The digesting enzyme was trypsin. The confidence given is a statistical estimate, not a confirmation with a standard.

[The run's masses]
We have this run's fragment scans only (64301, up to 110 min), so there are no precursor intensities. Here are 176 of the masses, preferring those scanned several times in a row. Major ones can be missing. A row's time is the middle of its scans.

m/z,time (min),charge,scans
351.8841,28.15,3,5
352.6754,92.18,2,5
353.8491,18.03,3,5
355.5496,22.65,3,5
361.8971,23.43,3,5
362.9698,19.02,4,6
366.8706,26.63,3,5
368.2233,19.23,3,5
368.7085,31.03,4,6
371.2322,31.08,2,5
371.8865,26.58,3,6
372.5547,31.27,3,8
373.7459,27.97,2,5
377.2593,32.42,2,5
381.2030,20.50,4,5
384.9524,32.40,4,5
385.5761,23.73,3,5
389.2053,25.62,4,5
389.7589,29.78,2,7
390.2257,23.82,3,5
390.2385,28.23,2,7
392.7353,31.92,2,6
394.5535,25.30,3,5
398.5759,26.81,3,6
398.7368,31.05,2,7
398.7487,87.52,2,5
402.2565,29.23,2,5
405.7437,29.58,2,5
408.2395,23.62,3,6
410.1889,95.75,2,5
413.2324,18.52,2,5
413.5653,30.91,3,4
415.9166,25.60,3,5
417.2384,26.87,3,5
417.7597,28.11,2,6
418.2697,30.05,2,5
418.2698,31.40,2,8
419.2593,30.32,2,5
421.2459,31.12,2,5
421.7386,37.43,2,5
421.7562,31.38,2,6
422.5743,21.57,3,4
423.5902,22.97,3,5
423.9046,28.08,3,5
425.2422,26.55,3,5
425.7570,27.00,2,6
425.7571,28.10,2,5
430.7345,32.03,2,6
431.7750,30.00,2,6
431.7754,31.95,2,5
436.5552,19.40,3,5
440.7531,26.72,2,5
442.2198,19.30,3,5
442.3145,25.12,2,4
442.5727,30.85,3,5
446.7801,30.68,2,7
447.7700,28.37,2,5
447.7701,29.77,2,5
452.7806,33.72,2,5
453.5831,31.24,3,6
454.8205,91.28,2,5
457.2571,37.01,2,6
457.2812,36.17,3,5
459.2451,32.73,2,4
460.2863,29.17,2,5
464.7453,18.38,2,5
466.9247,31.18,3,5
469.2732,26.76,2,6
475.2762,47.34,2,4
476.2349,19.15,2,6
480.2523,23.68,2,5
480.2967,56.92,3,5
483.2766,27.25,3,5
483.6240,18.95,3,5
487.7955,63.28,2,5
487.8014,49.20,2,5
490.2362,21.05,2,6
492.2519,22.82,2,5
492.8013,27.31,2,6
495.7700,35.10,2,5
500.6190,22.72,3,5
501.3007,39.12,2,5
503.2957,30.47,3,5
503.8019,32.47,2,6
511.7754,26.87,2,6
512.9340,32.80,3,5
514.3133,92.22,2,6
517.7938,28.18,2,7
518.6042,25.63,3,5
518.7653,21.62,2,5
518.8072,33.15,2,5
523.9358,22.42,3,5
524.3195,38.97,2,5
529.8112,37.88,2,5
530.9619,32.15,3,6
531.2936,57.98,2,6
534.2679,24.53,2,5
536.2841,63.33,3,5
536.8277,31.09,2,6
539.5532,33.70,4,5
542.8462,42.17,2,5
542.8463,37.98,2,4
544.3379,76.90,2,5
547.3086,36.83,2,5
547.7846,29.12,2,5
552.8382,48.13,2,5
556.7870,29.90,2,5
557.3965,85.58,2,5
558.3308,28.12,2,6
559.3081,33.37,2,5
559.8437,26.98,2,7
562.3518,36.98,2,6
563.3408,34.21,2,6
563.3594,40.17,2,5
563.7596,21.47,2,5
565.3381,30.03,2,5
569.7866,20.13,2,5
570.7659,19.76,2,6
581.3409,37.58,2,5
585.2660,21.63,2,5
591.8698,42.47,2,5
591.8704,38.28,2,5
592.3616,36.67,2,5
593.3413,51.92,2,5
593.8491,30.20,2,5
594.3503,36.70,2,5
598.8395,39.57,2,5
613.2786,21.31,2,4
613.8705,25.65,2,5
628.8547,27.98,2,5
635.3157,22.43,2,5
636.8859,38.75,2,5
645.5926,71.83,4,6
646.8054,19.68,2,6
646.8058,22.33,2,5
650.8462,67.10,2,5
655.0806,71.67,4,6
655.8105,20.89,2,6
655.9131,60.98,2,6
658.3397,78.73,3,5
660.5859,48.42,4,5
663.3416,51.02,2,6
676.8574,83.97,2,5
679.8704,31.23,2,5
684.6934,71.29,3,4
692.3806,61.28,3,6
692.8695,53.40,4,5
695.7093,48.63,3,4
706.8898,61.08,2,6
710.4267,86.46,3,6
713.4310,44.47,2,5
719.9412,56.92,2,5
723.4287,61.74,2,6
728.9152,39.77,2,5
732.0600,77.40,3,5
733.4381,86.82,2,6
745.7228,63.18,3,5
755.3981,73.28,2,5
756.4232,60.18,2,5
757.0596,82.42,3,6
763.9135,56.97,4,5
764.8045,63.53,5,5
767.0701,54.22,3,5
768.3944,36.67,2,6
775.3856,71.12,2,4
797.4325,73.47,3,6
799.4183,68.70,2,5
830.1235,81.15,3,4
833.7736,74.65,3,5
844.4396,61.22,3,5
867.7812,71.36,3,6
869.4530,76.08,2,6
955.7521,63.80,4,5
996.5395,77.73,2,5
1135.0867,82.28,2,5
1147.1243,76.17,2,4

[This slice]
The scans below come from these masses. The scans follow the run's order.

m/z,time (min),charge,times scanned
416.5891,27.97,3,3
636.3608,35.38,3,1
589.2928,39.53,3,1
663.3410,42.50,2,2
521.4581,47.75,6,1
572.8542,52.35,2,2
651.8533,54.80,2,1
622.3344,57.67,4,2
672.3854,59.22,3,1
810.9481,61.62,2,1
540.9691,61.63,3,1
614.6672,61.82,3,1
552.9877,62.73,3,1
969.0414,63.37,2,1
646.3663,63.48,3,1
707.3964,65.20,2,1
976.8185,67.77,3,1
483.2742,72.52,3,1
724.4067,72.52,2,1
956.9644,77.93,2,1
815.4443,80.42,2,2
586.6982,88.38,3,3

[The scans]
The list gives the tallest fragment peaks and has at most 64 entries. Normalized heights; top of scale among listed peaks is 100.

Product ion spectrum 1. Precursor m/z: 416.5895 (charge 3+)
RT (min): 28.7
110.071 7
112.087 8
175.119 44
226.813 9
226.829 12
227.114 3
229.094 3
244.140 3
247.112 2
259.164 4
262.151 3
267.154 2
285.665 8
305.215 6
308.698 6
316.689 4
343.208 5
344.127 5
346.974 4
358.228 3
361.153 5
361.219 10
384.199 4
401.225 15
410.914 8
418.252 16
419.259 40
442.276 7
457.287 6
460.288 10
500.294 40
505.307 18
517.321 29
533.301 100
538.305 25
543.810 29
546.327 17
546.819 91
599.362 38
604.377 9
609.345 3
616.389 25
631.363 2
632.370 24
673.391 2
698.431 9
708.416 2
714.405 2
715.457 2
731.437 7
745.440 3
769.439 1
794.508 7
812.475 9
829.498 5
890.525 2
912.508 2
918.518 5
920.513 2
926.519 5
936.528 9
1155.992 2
Best hit: [TMTpro]-NNVVVSRR
Confidence: 0.99
Next best: nothing close
What each peak is:
y1: 175.119
y3: 418.252
y4: 517.321
y4++: 259.164
y5: 616.389
y5++: 308.698
y6: 715.457
y6++: 358.228
y7: 829.498
b1: 419.259
b2: 533.301
b3: 632.370
b4: 731.437
y3-NH3: 401.225
y4-NH3: 500.294
y5-NH3: 599.362
y6-NH3: 698.431
y7-NH3: 812.475
b4-NH3: 714.405
a2: 505.307
a3: 604.377
p-NH3+++: 410.914
internal SR: 244.140
internal VSR: 343.208
internal VVSR: 442.276
R-NH3 immonium: 112.087
intact tag: 305.215

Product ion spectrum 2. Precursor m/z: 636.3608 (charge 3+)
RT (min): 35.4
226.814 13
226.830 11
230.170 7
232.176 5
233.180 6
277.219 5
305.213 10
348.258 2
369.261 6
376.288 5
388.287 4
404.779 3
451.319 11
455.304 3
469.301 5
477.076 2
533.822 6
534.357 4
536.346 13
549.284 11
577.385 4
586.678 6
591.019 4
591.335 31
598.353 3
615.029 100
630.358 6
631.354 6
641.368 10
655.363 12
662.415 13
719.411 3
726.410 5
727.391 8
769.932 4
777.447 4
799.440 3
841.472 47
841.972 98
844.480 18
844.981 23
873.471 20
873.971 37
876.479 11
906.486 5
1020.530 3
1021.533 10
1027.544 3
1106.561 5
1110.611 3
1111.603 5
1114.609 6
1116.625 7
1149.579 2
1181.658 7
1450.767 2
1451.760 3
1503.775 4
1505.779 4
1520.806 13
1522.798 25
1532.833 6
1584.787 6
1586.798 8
Best hit: [TMTpro]-K[TMTpro]AEEDQM[Oxidation]K[TMTpro]
Confidence: 0.90
Next best: nothing close
What each peak is:
y1: 451.319
y2: 598.353
y3: 726.410
b1++: 369.261
b2++: 404.779
b3++: 469.301
b4++: 533.822
b5: 1181.658
b5++: 591.335
b6++: 655.363
y2-CH4SO: 534.357
y3-CH4SO: 662.415
y5-CH4SO: 906.486
y7-CH4SO: 1106.561
p-CH4SO+++: 615.029
p-H2O+++: 630.358
intact tag: 305.213

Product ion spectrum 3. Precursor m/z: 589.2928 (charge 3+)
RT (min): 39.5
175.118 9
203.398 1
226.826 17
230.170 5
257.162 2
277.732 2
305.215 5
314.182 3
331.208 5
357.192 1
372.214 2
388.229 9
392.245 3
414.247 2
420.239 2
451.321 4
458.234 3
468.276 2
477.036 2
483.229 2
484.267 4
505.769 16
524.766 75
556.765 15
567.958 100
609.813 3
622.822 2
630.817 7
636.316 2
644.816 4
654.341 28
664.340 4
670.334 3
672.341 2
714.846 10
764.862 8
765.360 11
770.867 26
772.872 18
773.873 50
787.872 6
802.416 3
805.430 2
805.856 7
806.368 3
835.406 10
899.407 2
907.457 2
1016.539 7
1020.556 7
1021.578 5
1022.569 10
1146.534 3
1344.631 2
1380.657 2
Best hit: [TMTpro]-SFDGRGNYSM[Oxidation]GVR
Confidence: 0.90
Next best: nothing close
What each peak is:
y1: 175.118
y3: 331.208
y8: 899.407
y10++: 556.765
b1: 392.245
b3: 654.341
b9++: 644.816
y2-NH3: 257.162
y3-NH3: 314.182
y4-CH4SO: 414.247
y6-CH4SO: 664.340
y8-CH4SO: 835.406
y10-CH4SO++: 524.766
b6-NH3: 907.457
p-CH4SO+++: 567.958
intact tag: 305.215

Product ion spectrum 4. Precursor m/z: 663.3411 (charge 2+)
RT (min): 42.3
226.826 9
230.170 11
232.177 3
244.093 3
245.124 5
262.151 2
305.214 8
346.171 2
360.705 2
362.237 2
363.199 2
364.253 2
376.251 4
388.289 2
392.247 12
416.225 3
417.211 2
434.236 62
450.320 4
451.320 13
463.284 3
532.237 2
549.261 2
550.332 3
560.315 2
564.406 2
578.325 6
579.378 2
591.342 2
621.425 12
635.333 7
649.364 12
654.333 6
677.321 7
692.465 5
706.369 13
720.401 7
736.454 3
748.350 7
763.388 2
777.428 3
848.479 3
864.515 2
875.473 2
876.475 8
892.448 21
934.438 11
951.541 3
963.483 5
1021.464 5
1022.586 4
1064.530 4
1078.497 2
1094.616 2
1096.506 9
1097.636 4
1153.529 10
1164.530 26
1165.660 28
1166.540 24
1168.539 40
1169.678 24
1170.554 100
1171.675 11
Best hit: [TMTpro]-SWAAGDATSR
Confidence: 0.99
Next best: nothing close
What each peak is:
y2: 262.151
y3: 363.199
y4: 434.236
y5: 549.261
y7: 677.321
y8: 748.350
y9: 934.438
b1: 392.247
b2: 578.325
b3: 649.364
b4: 720.401
b5: 777.428
b6: 892.448
b7: 963.483
b8: 1064.530
y2-NH3: 245.124
y3-NH3: 346.171
y4-H2O: 416.225
y4-NH3: 417.211
y5-NH3: 532.237
b2-H2O: 560.315
a1: 364.253
a2: 550.332
p-H2O++: 654.333
internal AGD: 244.093
intact tag: 305.214

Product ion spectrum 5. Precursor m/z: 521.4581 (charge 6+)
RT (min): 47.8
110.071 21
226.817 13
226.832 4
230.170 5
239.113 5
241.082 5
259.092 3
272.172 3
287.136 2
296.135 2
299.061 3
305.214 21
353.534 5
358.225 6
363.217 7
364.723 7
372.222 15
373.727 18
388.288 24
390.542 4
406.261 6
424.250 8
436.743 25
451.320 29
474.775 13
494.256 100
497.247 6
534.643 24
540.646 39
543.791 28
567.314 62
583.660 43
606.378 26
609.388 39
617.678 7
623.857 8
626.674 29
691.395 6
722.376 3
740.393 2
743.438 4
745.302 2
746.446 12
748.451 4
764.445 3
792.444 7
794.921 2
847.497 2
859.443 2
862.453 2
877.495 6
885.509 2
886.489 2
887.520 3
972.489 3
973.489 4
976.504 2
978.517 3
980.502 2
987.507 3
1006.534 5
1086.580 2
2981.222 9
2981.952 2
Best hit: [TMTpro]-TVTHEDVTK[TMTpro]EELGGATTHSAK[TMTpro]
Confidence: 0.99
Next best: nothing close
What each peak is:
y1: 451.320
y3: 609.388
y4: 746.446
y4++: 373.727
y5: 847.497
y5++: 424.250
y6++: 474.775
y9++: 567.314
y10++: 623.857
b1: 406.261
b3: 606.378
b4: 743.438
b4++: 372.222
b5++: 436.743
b6: 987.507
b6++: 494.256
b7: 1086.580
b7++: 543.791
b9+++: 540.646
b10+++: 583.660
b11+++: 626.674
y4-H2O++: 364.723
b4-H2O++: 363.217
internal TH: 239.113
internal EE-H2O: 241.082
internal EE: 259.092
internal GGAT: 287.136
internal HSA: 296.135
internal K[TMTpro]EE: 691.395
internal DVTK[TMTpro]: 748.451
internal TK[TMTpro]EE: 792.444
H immonium: 110.071
intact tag: 305.214

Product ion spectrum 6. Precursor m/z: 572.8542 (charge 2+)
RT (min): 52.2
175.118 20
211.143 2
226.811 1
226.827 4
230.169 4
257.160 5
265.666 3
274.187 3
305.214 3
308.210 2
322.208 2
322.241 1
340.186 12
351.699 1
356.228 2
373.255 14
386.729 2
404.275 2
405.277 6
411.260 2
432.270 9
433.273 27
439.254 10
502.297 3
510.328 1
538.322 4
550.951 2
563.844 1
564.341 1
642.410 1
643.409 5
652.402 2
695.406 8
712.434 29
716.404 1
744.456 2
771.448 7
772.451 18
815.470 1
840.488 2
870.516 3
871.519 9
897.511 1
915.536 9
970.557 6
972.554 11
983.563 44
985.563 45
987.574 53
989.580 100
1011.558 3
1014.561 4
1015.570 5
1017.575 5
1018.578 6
Best hit: [TMTpro]-QPLEVVR
Confidence: 0.98
Next best: nothing close
What each peak is:
y1: 175.118
y2: 274.187
y3: 373.255
y4: 502.297
y6: 712.434
b1: 433.273
b3: 643.409
b4: 772.451
b5: 871.519
y2-NH3: 257.160
y3-NH3: 356.228
y6-NH3: 695.406
a1: 405.277
a4: 744.456
p-H2O++: 563.844
p-NH3++: 564.341
internal PLE: 340.186
internal PLEV: 439.254
internal PLEVV: 538.322
intact tag: 305.214

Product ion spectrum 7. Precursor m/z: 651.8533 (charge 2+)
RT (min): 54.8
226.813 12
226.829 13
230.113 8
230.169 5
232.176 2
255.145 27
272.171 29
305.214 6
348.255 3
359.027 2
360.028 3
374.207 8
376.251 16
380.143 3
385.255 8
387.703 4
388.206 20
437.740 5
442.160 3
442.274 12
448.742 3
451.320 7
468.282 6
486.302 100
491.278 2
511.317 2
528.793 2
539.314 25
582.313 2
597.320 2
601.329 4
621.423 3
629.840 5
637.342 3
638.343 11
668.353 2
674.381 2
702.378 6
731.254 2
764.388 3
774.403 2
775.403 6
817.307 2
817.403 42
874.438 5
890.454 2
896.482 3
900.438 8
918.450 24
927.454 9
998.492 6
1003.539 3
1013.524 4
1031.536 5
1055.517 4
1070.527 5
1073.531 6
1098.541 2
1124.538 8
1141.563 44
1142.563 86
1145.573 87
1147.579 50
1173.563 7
Best hit: [TMTpro]-AYYDTIPR
Confidence: 0.99
Next best: nothing close
What each peak is:
y2: 272.171
y3: 385.255
y4: 486.302
y5: 601.329
y6: 764.388
y7: 927.454
b1: 376.251
b2: 539.314
b3: 702.378
b4: 817.403
b5: 918.450
b6: 1031.536
y2-NH3: 255.145
b5-H2O: 900.438
b6-H2O: 1013.524
a1: 348.255
a2: 511.317
a3: 674.381
a5: 890.454
a6: 1003.539
internal YDT: 380.143
internal YYD: 442.160
intact tag: 305.214

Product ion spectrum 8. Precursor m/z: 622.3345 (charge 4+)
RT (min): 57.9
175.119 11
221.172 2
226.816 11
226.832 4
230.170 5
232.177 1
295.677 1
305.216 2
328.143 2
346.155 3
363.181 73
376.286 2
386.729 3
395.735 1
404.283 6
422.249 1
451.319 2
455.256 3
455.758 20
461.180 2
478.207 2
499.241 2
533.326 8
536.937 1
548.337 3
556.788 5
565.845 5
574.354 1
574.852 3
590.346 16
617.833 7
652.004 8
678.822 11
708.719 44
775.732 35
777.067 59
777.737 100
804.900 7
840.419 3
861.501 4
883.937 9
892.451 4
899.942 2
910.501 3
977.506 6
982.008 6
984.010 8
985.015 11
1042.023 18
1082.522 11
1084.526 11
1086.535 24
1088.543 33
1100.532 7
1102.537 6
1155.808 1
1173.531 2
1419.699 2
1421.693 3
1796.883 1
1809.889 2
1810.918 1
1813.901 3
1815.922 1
Best hit: [TMTpro]-VEGISALRDESDK[TMTpro]DGMR
Confidence: 0.99
Next best: nothing close
What each peak is:
y1: 175.119
y3: 363.181
y4: 478.207
y5: 910.501
y5++: 455.758
y7++: 556.788
y9++: 678.822
y13++: 892.451
y15++: 977.506
y15+++: 652.004
y16++: 1042.023
b1: 404.283
b2: 533.326
b3: 590.346
b6: 861.501
b8++: 565.845
b14+++: 708.719
y3-NH3: 346.155
y4-NH3: 461.180
y11-NH3++: 804.900
y12-NH3++: 840.419
y13-NH3++: 883.937
a1: 376.286
p-H2O++++: 617.833
internal DK[TMTpro]: 548.337
intact tag: 305.216

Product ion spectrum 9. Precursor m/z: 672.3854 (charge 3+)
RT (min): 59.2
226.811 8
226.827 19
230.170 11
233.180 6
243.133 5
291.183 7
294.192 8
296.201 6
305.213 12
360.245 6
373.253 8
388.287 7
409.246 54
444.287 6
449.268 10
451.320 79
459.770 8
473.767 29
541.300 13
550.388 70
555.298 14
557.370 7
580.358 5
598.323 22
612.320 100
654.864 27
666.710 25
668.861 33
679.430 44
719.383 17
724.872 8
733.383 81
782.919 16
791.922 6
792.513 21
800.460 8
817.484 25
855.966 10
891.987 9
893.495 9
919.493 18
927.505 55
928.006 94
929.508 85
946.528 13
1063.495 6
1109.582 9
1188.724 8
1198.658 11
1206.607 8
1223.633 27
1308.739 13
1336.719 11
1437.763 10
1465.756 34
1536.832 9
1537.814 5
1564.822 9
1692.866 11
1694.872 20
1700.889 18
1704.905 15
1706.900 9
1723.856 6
Best hit: [TMTpro]-RLQDEYNLEVK[TMTpro]
Confidence: 0.99
Next best: nothing close
What each peak is:
y1: 451.320
y2: 550.388
y3: 679.430
y4: 792.513
y7: 1198.658
b4: 817.484
b4++: 409.246
b5: 946.528
b5++: 473.767
b6: 1109.582
b6++: 555.298
b7: 1223.633
b7++: 612.320
b8: 1336.719
b8++: 668.861
b9: 1465.756
b9++: 733.383
b10: 1564.822
b10++: 782.919
y10-H2O: 1536.832
y10-NH3: 1537.814
b2-NH3: 557.370
b4-NH3: 800.460
b5-NH3: 929.508
b7-NH3: 1206.607
b9-NH3++: 724.872
a9: 1437.763
p-NH3+++: 666.710
internal LE: 243.133
intact tag: 305.213

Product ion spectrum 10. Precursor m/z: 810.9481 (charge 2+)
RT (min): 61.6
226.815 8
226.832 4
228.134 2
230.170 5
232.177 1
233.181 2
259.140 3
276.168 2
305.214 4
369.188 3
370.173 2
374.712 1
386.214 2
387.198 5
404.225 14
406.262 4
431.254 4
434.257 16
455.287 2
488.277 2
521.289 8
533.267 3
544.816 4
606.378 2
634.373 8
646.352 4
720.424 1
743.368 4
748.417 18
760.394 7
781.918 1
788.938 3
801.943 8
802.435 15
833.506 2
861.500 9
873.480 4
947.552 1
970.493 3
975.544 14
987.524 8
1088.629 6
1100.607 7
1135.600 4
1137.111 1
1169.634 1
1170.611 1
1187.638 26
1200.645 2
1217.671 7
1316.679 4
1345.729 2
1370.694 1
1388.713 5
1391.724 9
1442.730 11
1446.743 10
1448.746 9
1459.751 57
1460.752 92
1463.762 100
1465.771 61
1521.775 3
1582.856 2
Best hit: [TMTpro]-ESLNLNLEQTR
Confidence: 0.99
Next best: nothing close
What each peak is:
y2: 276.168
y3: 404.225
y4: 533.267
y5: 646.352
y6: 760.394
y7: 873.480
y8: 987.524
y9: 1100.607
y10: 1187.638
b1: 434.257
b2: 521.289
b3: 634.373
b4: 748.417
b5: 861.500
b6: 975.544
b7: 1088.629
b8: 1217.671
b9: 1345.729
y2-NH3: 259.140
y3-H2O: 386.214
y3-NH3: 387.198
y6-NH3: 743.368
y8-NH3: 970.493
y10-H2O: 1169.634
y10-NH3: 1170.611
b8-NH3: 1200.645
a1: 406.262
a3: 606.378
a4: 720.424
a5: 833.506
a6: 947.552
p-H2O++: 801.943
p-NH3++: 802.435
intact tag: 305.214

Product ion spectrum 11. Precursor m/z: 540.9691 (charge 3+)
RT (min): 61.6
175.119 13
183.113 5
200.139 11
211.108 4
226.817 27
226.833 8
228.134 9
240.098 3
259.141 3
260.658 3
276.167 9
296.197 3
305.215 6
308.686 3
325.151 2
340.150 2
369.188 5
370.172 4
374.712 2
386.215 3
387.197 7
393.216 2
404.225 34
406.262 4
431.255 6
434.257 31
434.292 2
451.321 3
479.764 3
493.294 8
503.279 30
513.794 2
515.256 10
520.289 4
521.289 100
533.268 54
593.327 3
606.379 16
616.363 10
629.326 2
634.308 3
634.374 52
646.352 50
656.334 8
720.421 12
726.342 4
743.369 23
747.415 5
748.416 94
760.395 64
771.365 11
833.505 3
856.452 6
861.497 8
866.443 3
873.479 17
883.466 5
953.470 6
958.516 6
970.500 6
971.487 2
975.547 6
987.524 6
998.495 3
The same neutral mass as scan 10, in a different charge state and at about the same time. The peaks in common include scan 10's b6, y2, y3, y4, y5, y6, y7 and y8.
Best hit: [TMTpro]-ESLNLNLEQTR
Confidence: 0.99
Next best: nothing close
What each peak is:
y1: 175.119
y2: 276.167
y3: 404.225
y4: 533.268
y5: 646.352
y6: 760.395
y7: 873.479
y8: 987.524
b1: 434.257
b2: 521.289
b3: 634.374
b4: 748.416
b5: 861.497
b6: 975.547
y2-NH3: 259.141
y3-H2O: 386.215
y3-NH3: 387.197
y4-H2O: 515.256
y5-NH3: 629.326
y6-NH3: 743.369
y7-NH3: 856.452
y8-NH3: 970.500
b2-H2O: 503.279
b3-H2O: 616.363
b6-NH3: 958.516
a1: 406.262
a2: 493.294
a3: 606.379
a4: 720.421
a5: 833.505
internal LN-CO: 200.139
internal LN: 228.134
intact tag: 305.215

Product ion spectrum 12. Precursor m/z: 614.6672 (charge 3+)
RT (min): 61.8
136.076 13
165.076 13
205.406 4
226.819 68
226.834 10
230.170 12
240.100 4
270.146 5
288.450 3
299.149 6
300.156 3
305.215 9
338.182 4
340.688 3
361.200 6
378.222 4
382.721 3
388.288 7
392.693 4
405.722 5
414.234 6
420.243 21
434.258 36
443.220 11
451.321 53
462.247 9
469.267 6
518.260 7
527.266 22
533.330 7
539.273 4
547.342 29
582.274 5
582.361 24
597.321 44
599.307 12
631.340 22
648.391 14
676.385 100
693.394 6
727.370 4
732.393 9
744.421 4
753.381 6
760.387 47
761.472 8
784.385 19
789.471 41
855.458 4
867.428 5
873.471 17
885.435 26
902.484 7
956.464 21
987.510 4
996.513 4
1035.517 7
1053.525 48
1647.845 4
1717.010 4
Best hit: [TMTpro]-ELELPATGQHTWR
Confidence: 0.99
Next best: nothing close
What each peak is:
y2: 361.200
y3: 462.247
y4: 599.307
y4++: 300.156
y5: 727.370
y6: 784.385
y6++: 392.693
y7: 885.435
y7++: 443.220
y8: 956.464
y9: 1053.525
y9++: 527.266
b1: 434.258
b2: 547.342
b3: 676.385
b4: 789.471
y4-NH3: 582.274
y7-H2O: 867.428
y9-H2O: 1035.517
y9-H2O++: 518.260
b11-H2O++: 732.393
a3: 648.391
a4: 761.472
internal PAT: 270.146
intact tag: 305.215

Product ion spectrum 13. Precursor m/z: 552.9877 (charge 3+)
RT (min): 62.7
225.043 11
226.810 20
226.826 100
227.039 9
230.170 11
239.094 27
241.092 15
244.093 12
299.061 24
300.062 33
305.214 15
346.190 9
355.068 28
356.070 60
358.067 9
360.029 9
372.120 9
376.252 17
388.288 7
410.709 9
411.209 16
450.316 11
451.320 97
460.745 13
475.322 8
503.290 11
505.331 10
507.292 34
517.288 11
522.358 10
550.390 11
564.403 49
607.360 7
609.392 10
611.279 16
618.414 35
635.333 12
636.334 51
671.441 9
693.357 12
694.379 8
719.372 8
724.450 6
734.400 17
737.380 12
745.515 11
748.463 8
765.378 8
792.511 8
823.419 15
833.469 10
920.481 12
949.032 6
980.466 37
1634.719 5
Best hit: [TMTpro]-AMETQDIIK[TMTpro]
Confidence: 0.99
Next best: nothing close
What each peak is:
y1: 451.320
y2: 564.403
y4: 792.511
b1: 376.252
b2: 507.292
b3: 636.334
b4: 737.380
b6: 980.466
b4-H2O: 719.372
intact tag: 305.214

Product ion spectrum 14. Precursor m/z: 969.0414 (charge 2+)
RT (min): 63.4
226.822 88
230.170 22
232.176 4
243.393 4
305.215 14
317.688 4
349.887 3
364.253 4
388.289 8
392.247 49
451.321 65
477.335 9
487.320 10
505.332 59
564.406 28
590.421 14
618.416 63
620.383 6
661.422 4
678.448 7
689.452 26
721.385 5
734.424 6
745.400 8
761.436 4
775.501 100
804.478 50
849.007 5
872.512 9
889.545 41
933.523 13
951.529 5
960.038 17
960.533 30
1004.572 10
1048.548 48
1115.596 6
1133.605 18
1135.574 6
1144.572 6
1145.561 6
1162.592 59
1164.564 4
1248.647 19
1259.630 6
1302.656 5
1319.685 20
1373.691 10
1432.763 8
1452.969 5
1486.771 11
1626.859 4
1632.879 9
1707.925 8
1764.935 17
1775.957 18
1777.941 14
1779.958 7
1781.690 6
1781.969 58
Best hit: [TMTpro]-SLIADEDNPNLK[TMTpro]
Confidence: 0.99
Next best: nothing close
What each peak is:
y1: 451.321
y2: 564.406
y3: 678.448
y4: 775.501
y5: 889.545
y6: 1004.572
y7: 1133.605
y8: 1248.647
y9: 1319.685
y10: 1432.763
b1: 392.247
b2: 505.332
b3: 618.416
b4: 689.452
b5: 804.478
b6: 933.523
b7: 1048.548
b8: 1162.592
b10: 1373.691
b11: 1486.771
y3-NH3: 661.422
y5-NH3: 872.512
y7-H2O: 1115.596
y9-NH3: 1302.656
b2-H2O: 487.320
b8-H2O: 1144.572
b8-NH3: 1145.561
a1: 364.253
a2: 477.335
a3: 590.421
p-H2O++: 960.038
p-NH3++: 960.533
intact tag: 305.215

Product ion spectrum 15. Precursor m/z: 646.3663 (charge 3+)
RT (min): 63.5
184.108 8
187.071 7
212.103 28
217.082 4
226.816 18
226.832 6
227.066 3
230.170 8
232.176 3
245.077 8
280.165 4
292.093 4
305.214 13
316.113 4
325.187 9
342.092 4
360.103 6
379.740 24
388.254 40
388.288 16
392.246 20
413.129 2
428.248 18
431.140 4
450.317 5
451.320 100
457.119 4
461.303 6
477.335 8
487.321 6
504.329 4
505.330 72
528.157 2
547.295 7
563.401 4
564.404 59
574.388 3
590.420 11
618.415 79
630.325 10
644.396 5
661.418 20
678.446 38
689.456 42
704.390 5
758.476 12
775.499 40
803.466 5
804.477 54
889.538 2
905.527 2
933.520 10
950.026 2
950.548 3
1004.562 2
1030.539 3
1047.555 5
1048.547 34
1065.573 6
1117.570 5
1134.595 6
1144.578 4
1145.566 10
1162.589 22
Same neutral mass as scan 14, at another charge and at about the same time. Recurring here: that scan's b7, b8, y1, y2, y3, y4, y5 and y6.
Best hit: [TMTpro]-SLIADEDNPNLK[TMTpro]
Confidence: 0.99
Next best: nothing close
What each peak is:
y1: 451.320
y2: 564.404
y3: 678.446
y4: 775.499
y4++: 388.254
y5: 889.538
y6: 1004.562
b1: 392.246
b2: 505.330
b3: 618.415
b4: 689.456
b5: 804.477
b6: 933.520
b7: 1048.547
b8: 1162.589
y3-NH3: 661.418
y4-NH3: 758.476
y4-NH3++: 379.740
b2-H2O: 487.321
b7-H2O: 1030.539
b8-H2O: 1144.578
b8-NH3: 1145.566
a2: 477.335
a3: 590.420
a6: 905.527
a8: 1134.595
internal NP-CO: 184.108
internal AD: 187.071
internal NP: 212.103
internal DE-CO: 217.082
internal DE-H2O: 227.066
internal DE: 245.077
internal ADE: 316.113
internal PNL: 325.187
internal DED-H2O: 342.092
internal DED: 360.103
internal ADED: 431.140
intact tag: 305.214

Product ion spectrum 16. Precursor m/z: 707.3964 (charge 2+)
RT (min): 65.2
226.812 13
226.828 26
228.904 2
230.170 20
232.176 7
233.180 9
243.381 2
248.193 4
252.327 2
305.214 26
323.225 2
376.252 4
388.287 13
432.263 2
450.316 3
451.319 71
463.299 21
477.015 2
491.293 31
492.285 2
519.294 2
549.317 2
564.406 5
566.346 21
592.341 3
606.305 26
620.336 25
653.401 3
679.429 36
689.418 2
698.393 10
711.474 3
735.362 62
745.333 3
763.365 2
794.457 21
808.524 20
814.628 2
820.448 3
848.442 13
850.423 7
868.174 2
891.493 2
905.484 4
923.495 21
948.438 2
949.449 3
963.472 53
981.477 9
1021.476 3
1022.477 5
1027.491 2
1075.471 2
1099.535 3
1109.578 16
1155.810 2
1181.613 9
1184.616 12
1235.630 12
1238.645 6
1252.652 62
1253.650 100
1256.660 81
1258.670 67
Best hit: [TMTpro]-MSPDDLK[TMTpro]
Confidence: 0.45
Next best: nothing close
What each peak is:
y1: 451.319
y2: 564.406
y3: 679.429
y4: 794.457
y5: 891.493
b3: 620.336
b4: 735.362
b6: 963.472
a3: 592.341
p-H2O++: 698.393
intact tag: 305.214
Likely also present: [TMTpro]-ADDPFIK[TMTpro], 2+, precursor 707.41. Ions: b3 606.305, y3 711.474, y4 808.524, b5 850.423

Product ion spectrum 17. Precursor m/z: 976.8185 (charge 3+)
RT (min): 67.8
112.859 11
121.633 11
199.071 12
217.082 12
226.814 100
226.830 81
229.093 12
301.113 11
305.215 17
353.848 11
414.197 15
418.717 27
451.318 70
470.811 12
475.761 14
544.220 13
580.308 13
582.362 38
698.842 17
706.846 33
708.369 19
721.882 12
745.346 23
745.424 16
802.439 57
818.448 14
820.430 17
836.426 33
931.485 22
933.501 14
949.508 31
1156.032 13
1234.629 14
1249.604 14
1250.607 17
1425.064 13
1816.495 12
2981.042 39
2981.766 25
Best hit: [TMTpro]-M[Oxidation]QQQLGDQYSELAANEGYMK[TMTpro]
Confidence: 0.99
Next best: nothing close
What each peak is:
y1: 451.318
y2: 582.362
y3: 745.424
y4: 802.439
y5: 931.485
b2: 580.308
b3: 708.369
b4: 836.426
b5: 949.508
b8: 1249.604
y10-NH3++: 706.846
internal GDQ: 301.113
internal QLGD: 414.197
intact tag: 305.215
b8 isotope: 1250.607

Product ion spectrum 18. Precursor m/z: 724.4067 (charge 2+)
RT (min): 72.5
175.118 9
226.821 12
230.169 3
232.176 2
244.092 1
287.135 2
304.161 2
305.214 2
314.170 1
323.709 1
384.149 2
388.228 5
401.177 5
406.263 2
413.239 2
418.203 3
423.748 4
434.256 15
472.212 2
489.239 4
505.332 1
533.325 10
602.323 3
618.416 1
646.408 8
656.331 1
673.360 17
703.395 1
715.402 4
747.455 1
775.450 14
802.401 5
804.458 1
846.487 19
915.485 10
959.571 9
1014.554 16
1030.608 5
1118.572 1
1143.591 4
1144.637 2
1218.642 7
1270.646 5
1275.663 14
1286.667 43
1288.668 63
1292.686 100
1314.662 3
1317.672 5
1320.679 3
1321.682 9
Best hit: [TMTpro]-EVLEALANER
Confidence: 0.99
Next best: nothing close
What each peak is:
y1: 175.118
y2: 304.161
y3: 418.203
y4: 489.239
y5: 602.323
y6: 673.360
y7: 802.401
y8: 915.485
y9: 1014.554
b1: 434.256
b2: 533.325
b3: 646.408
b4: 775.450
b5: 846.487
b6: 959.571
b7: 1030.608
y2-NH3: 287.135
y3-NH3: 401.177
y4-NH3: 472.212
y6-NH3: 656.331
a1: 406.263
a2: 505.332
a3: 618.416
a4: 747.455
p-H2O++: 715.402
internal LEA: 314.170
internal VLEA: 413.239
intact tag: 305.214

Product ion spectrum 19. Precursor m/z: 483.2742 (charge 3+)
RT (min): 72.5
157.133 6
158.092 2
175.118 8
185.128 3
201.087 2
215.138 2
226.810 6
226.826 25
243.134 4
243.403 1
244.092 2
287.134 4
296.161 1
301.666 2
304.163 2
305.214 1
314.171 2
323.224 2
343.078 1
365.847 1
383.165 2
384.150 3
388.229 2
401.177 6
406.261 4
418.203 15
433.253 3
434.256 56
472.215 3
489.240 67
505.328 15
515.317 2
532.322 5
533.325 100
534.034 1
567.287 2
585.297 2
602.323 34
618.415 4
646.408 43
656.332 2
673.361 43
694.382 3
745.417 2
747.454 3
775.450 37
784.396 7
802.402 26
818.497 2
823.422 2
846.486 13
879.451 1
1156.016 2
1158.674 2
Same neutral mass as scan 18, at another charge and at about the same time. Recurring here: scan 18's b5, y1, y2, y3, y4, y5, y6 and y7.
Best hit: [TMTpro]-EVLEALANER
Confidence: 0.99
Next best: nothing close
What each peak is:
y1: 175.118
y2: 304.163
y3: 418.203
y4: 489.240
y5: 602.323
y5++: 301.666
y6: 673.361
y7: 802.402
b1: 434.256
b2: 533.325
b3: 646.408
b4: 775.450
b5: 846.486
y1-NH3: 158.092
y2-NH3: 287.134
y3-NH3: 401.177
y4-NH3: 472.215
y5-NH3: 585.297
y6-NH3: 656.332
y7-H2O: 784.396
b2-H2O: 515.317
a1: 406.261
a2: 505.328
a3: 618.415
a4: 747.454
a5: 818.497
internal AL-CO: 157.133
internal AL: 185.128
internal EA: 201.087
internal LE-CO: 215.138
internal LE: 243.134
internal NE: 244.092
internal LEA-H2O: 296.161
internal LEA: 314.171
intact tag: 305.214

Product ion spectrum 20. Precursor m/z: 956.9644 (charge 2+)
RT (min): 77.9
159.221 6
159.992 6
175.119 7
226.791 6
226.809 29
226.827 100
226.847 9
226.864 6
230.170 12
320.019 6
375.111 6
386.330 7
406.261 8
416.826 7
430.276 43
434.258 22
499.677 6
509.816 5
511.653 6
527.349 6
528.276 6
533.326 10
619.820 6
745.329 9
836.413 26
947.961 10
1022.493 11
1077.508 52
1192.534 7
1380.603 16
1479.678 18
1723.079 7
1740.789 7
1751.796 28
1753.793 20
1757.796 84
Best hit: [TMTpro]-EVGMDWMSQDLAAR
Confidence: 0.99
Next best: nothing close
What each peak is:
y1: 175.119
y4: 430.276
y9: 1077.508
y10: 1192.534
y12: 1380.603
y13: 1479.678
b1: 434.258
b2: 533.326
b5: 836.413
b6: 1022.493
y5-NH3: 528.276
a1: 406.261
p-H2O++: 947.961

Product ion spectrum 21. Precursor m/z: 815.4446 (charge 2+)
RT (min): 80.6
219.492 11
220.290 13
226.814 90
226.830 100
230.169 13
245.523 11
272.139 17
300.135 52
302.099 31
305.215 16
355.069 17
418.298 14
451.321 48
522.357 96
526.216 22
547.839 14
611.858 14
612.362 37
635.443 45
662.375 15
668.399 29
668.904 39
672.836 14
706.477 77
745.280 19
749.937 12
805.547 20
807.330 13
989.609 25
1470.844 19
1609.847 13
Best hit: unidentified

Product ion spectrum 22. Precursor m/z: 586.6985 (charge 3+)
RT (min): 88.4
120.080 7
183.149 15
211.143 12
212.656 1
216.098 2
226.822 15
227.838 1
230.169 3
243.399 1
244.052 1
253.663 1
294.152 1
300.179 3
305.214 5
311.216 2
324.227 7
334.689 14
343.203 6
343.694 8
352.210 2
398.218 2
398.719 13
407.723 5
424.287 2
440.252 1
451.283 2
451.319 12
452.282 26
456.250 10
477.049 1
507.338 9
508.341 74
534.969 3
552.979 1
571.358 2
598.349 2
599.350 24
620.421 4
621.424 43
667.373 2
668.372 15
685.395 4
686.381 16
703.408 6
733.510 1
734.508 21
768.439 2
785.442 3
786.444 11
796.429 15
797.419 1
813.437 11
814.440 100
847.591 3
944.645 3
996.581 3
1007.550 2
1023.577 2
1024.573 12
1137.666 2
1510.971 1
Best hit: [TMTpro]-FFSQPLLLGK[TMTpro]
Confidence: 0.99
Next best: nothing close
What each peak is:
y1: 451.319
y2: 508.341
y3: 621.424
y3++: 311.216
y4: 734.508
y5: 847.591
y6: 944.645
b1: 452.282
b2: 599.350
b3: 686.381
b4: 814.440
b6: 1024.573
b7: 1137.666
b3-H2O: 668.372
b4-H2O: 796.429
b4-NH3: 797.419
b6-NH3: 1007.550
a1: 424.287
a2: 571.358
a4: 786.444
a6: 996.581
internal PL-CO: 183.149
internal PL: 211.143
internal SQ: 216.098
internal PLL: 324.227
F immonium: 120.080
intact tag: 305.214

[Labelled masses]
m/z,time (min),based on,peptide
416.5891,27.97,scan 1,[TMTpro]-NNVVVSRR
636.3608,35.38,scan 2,[TMTpro]-K[TMTpro]AEEDQM[Oxidation]K[TMTpro]
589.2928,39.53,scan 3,[TMTpro]-SFDGRGNYSM[Oxidation]GVR
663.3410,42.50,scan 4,[TMTpro]-SWAAGDATSR
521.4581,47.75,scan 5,[TMTpro]-TVTHEDVTK[TMTpro]EELGGATTHSAK[TMTpro]
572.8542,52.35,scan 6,[TMTpro]-QPLEVVR
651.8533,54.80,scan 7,[TMTpro]-AYYDTIPR
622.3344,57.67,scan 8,[TMTpro]-VEGISALRDESDK[TMTpro]DGMR
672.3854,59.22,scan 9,[TMTpro]-RLQDEYNLEVK[TMTpro]
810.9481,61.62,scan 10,[TMTpro]-ESLNLNLEQTR
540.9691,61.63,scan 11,[TMTpro]-ESLNLNLEQTR
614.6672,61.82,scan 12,[TMTpro]-ELELPATGQHTWR
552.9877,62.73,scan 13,[TMTpro]-AMETQDIIK[TMTpro]
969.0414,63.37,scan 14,[TMTpro]-SLIADEDNPNLK[TMTpro]
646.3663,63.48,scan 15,[TMTpro]-SLIADEDNPNLK[TMTpro]
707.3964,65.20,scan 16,[TMTpro]-MSPDDLK[TMTpro] (only a guess)
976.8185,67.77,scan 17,[TMTpro]-M[Oxidation]QQQLGDQYSELAANEGYMK[TMTpro]
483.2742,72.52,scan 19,[TMTpro]-EVLEALANER
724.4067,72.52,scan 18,[TMTpro]-EVLEALANER
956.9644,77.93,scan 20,[TMTpro]-EVGMDWMSQDLAAR
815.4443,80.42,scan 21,unknown
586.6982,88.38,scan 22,[TMTpro]-FFSQPLLLGK[TMTpro]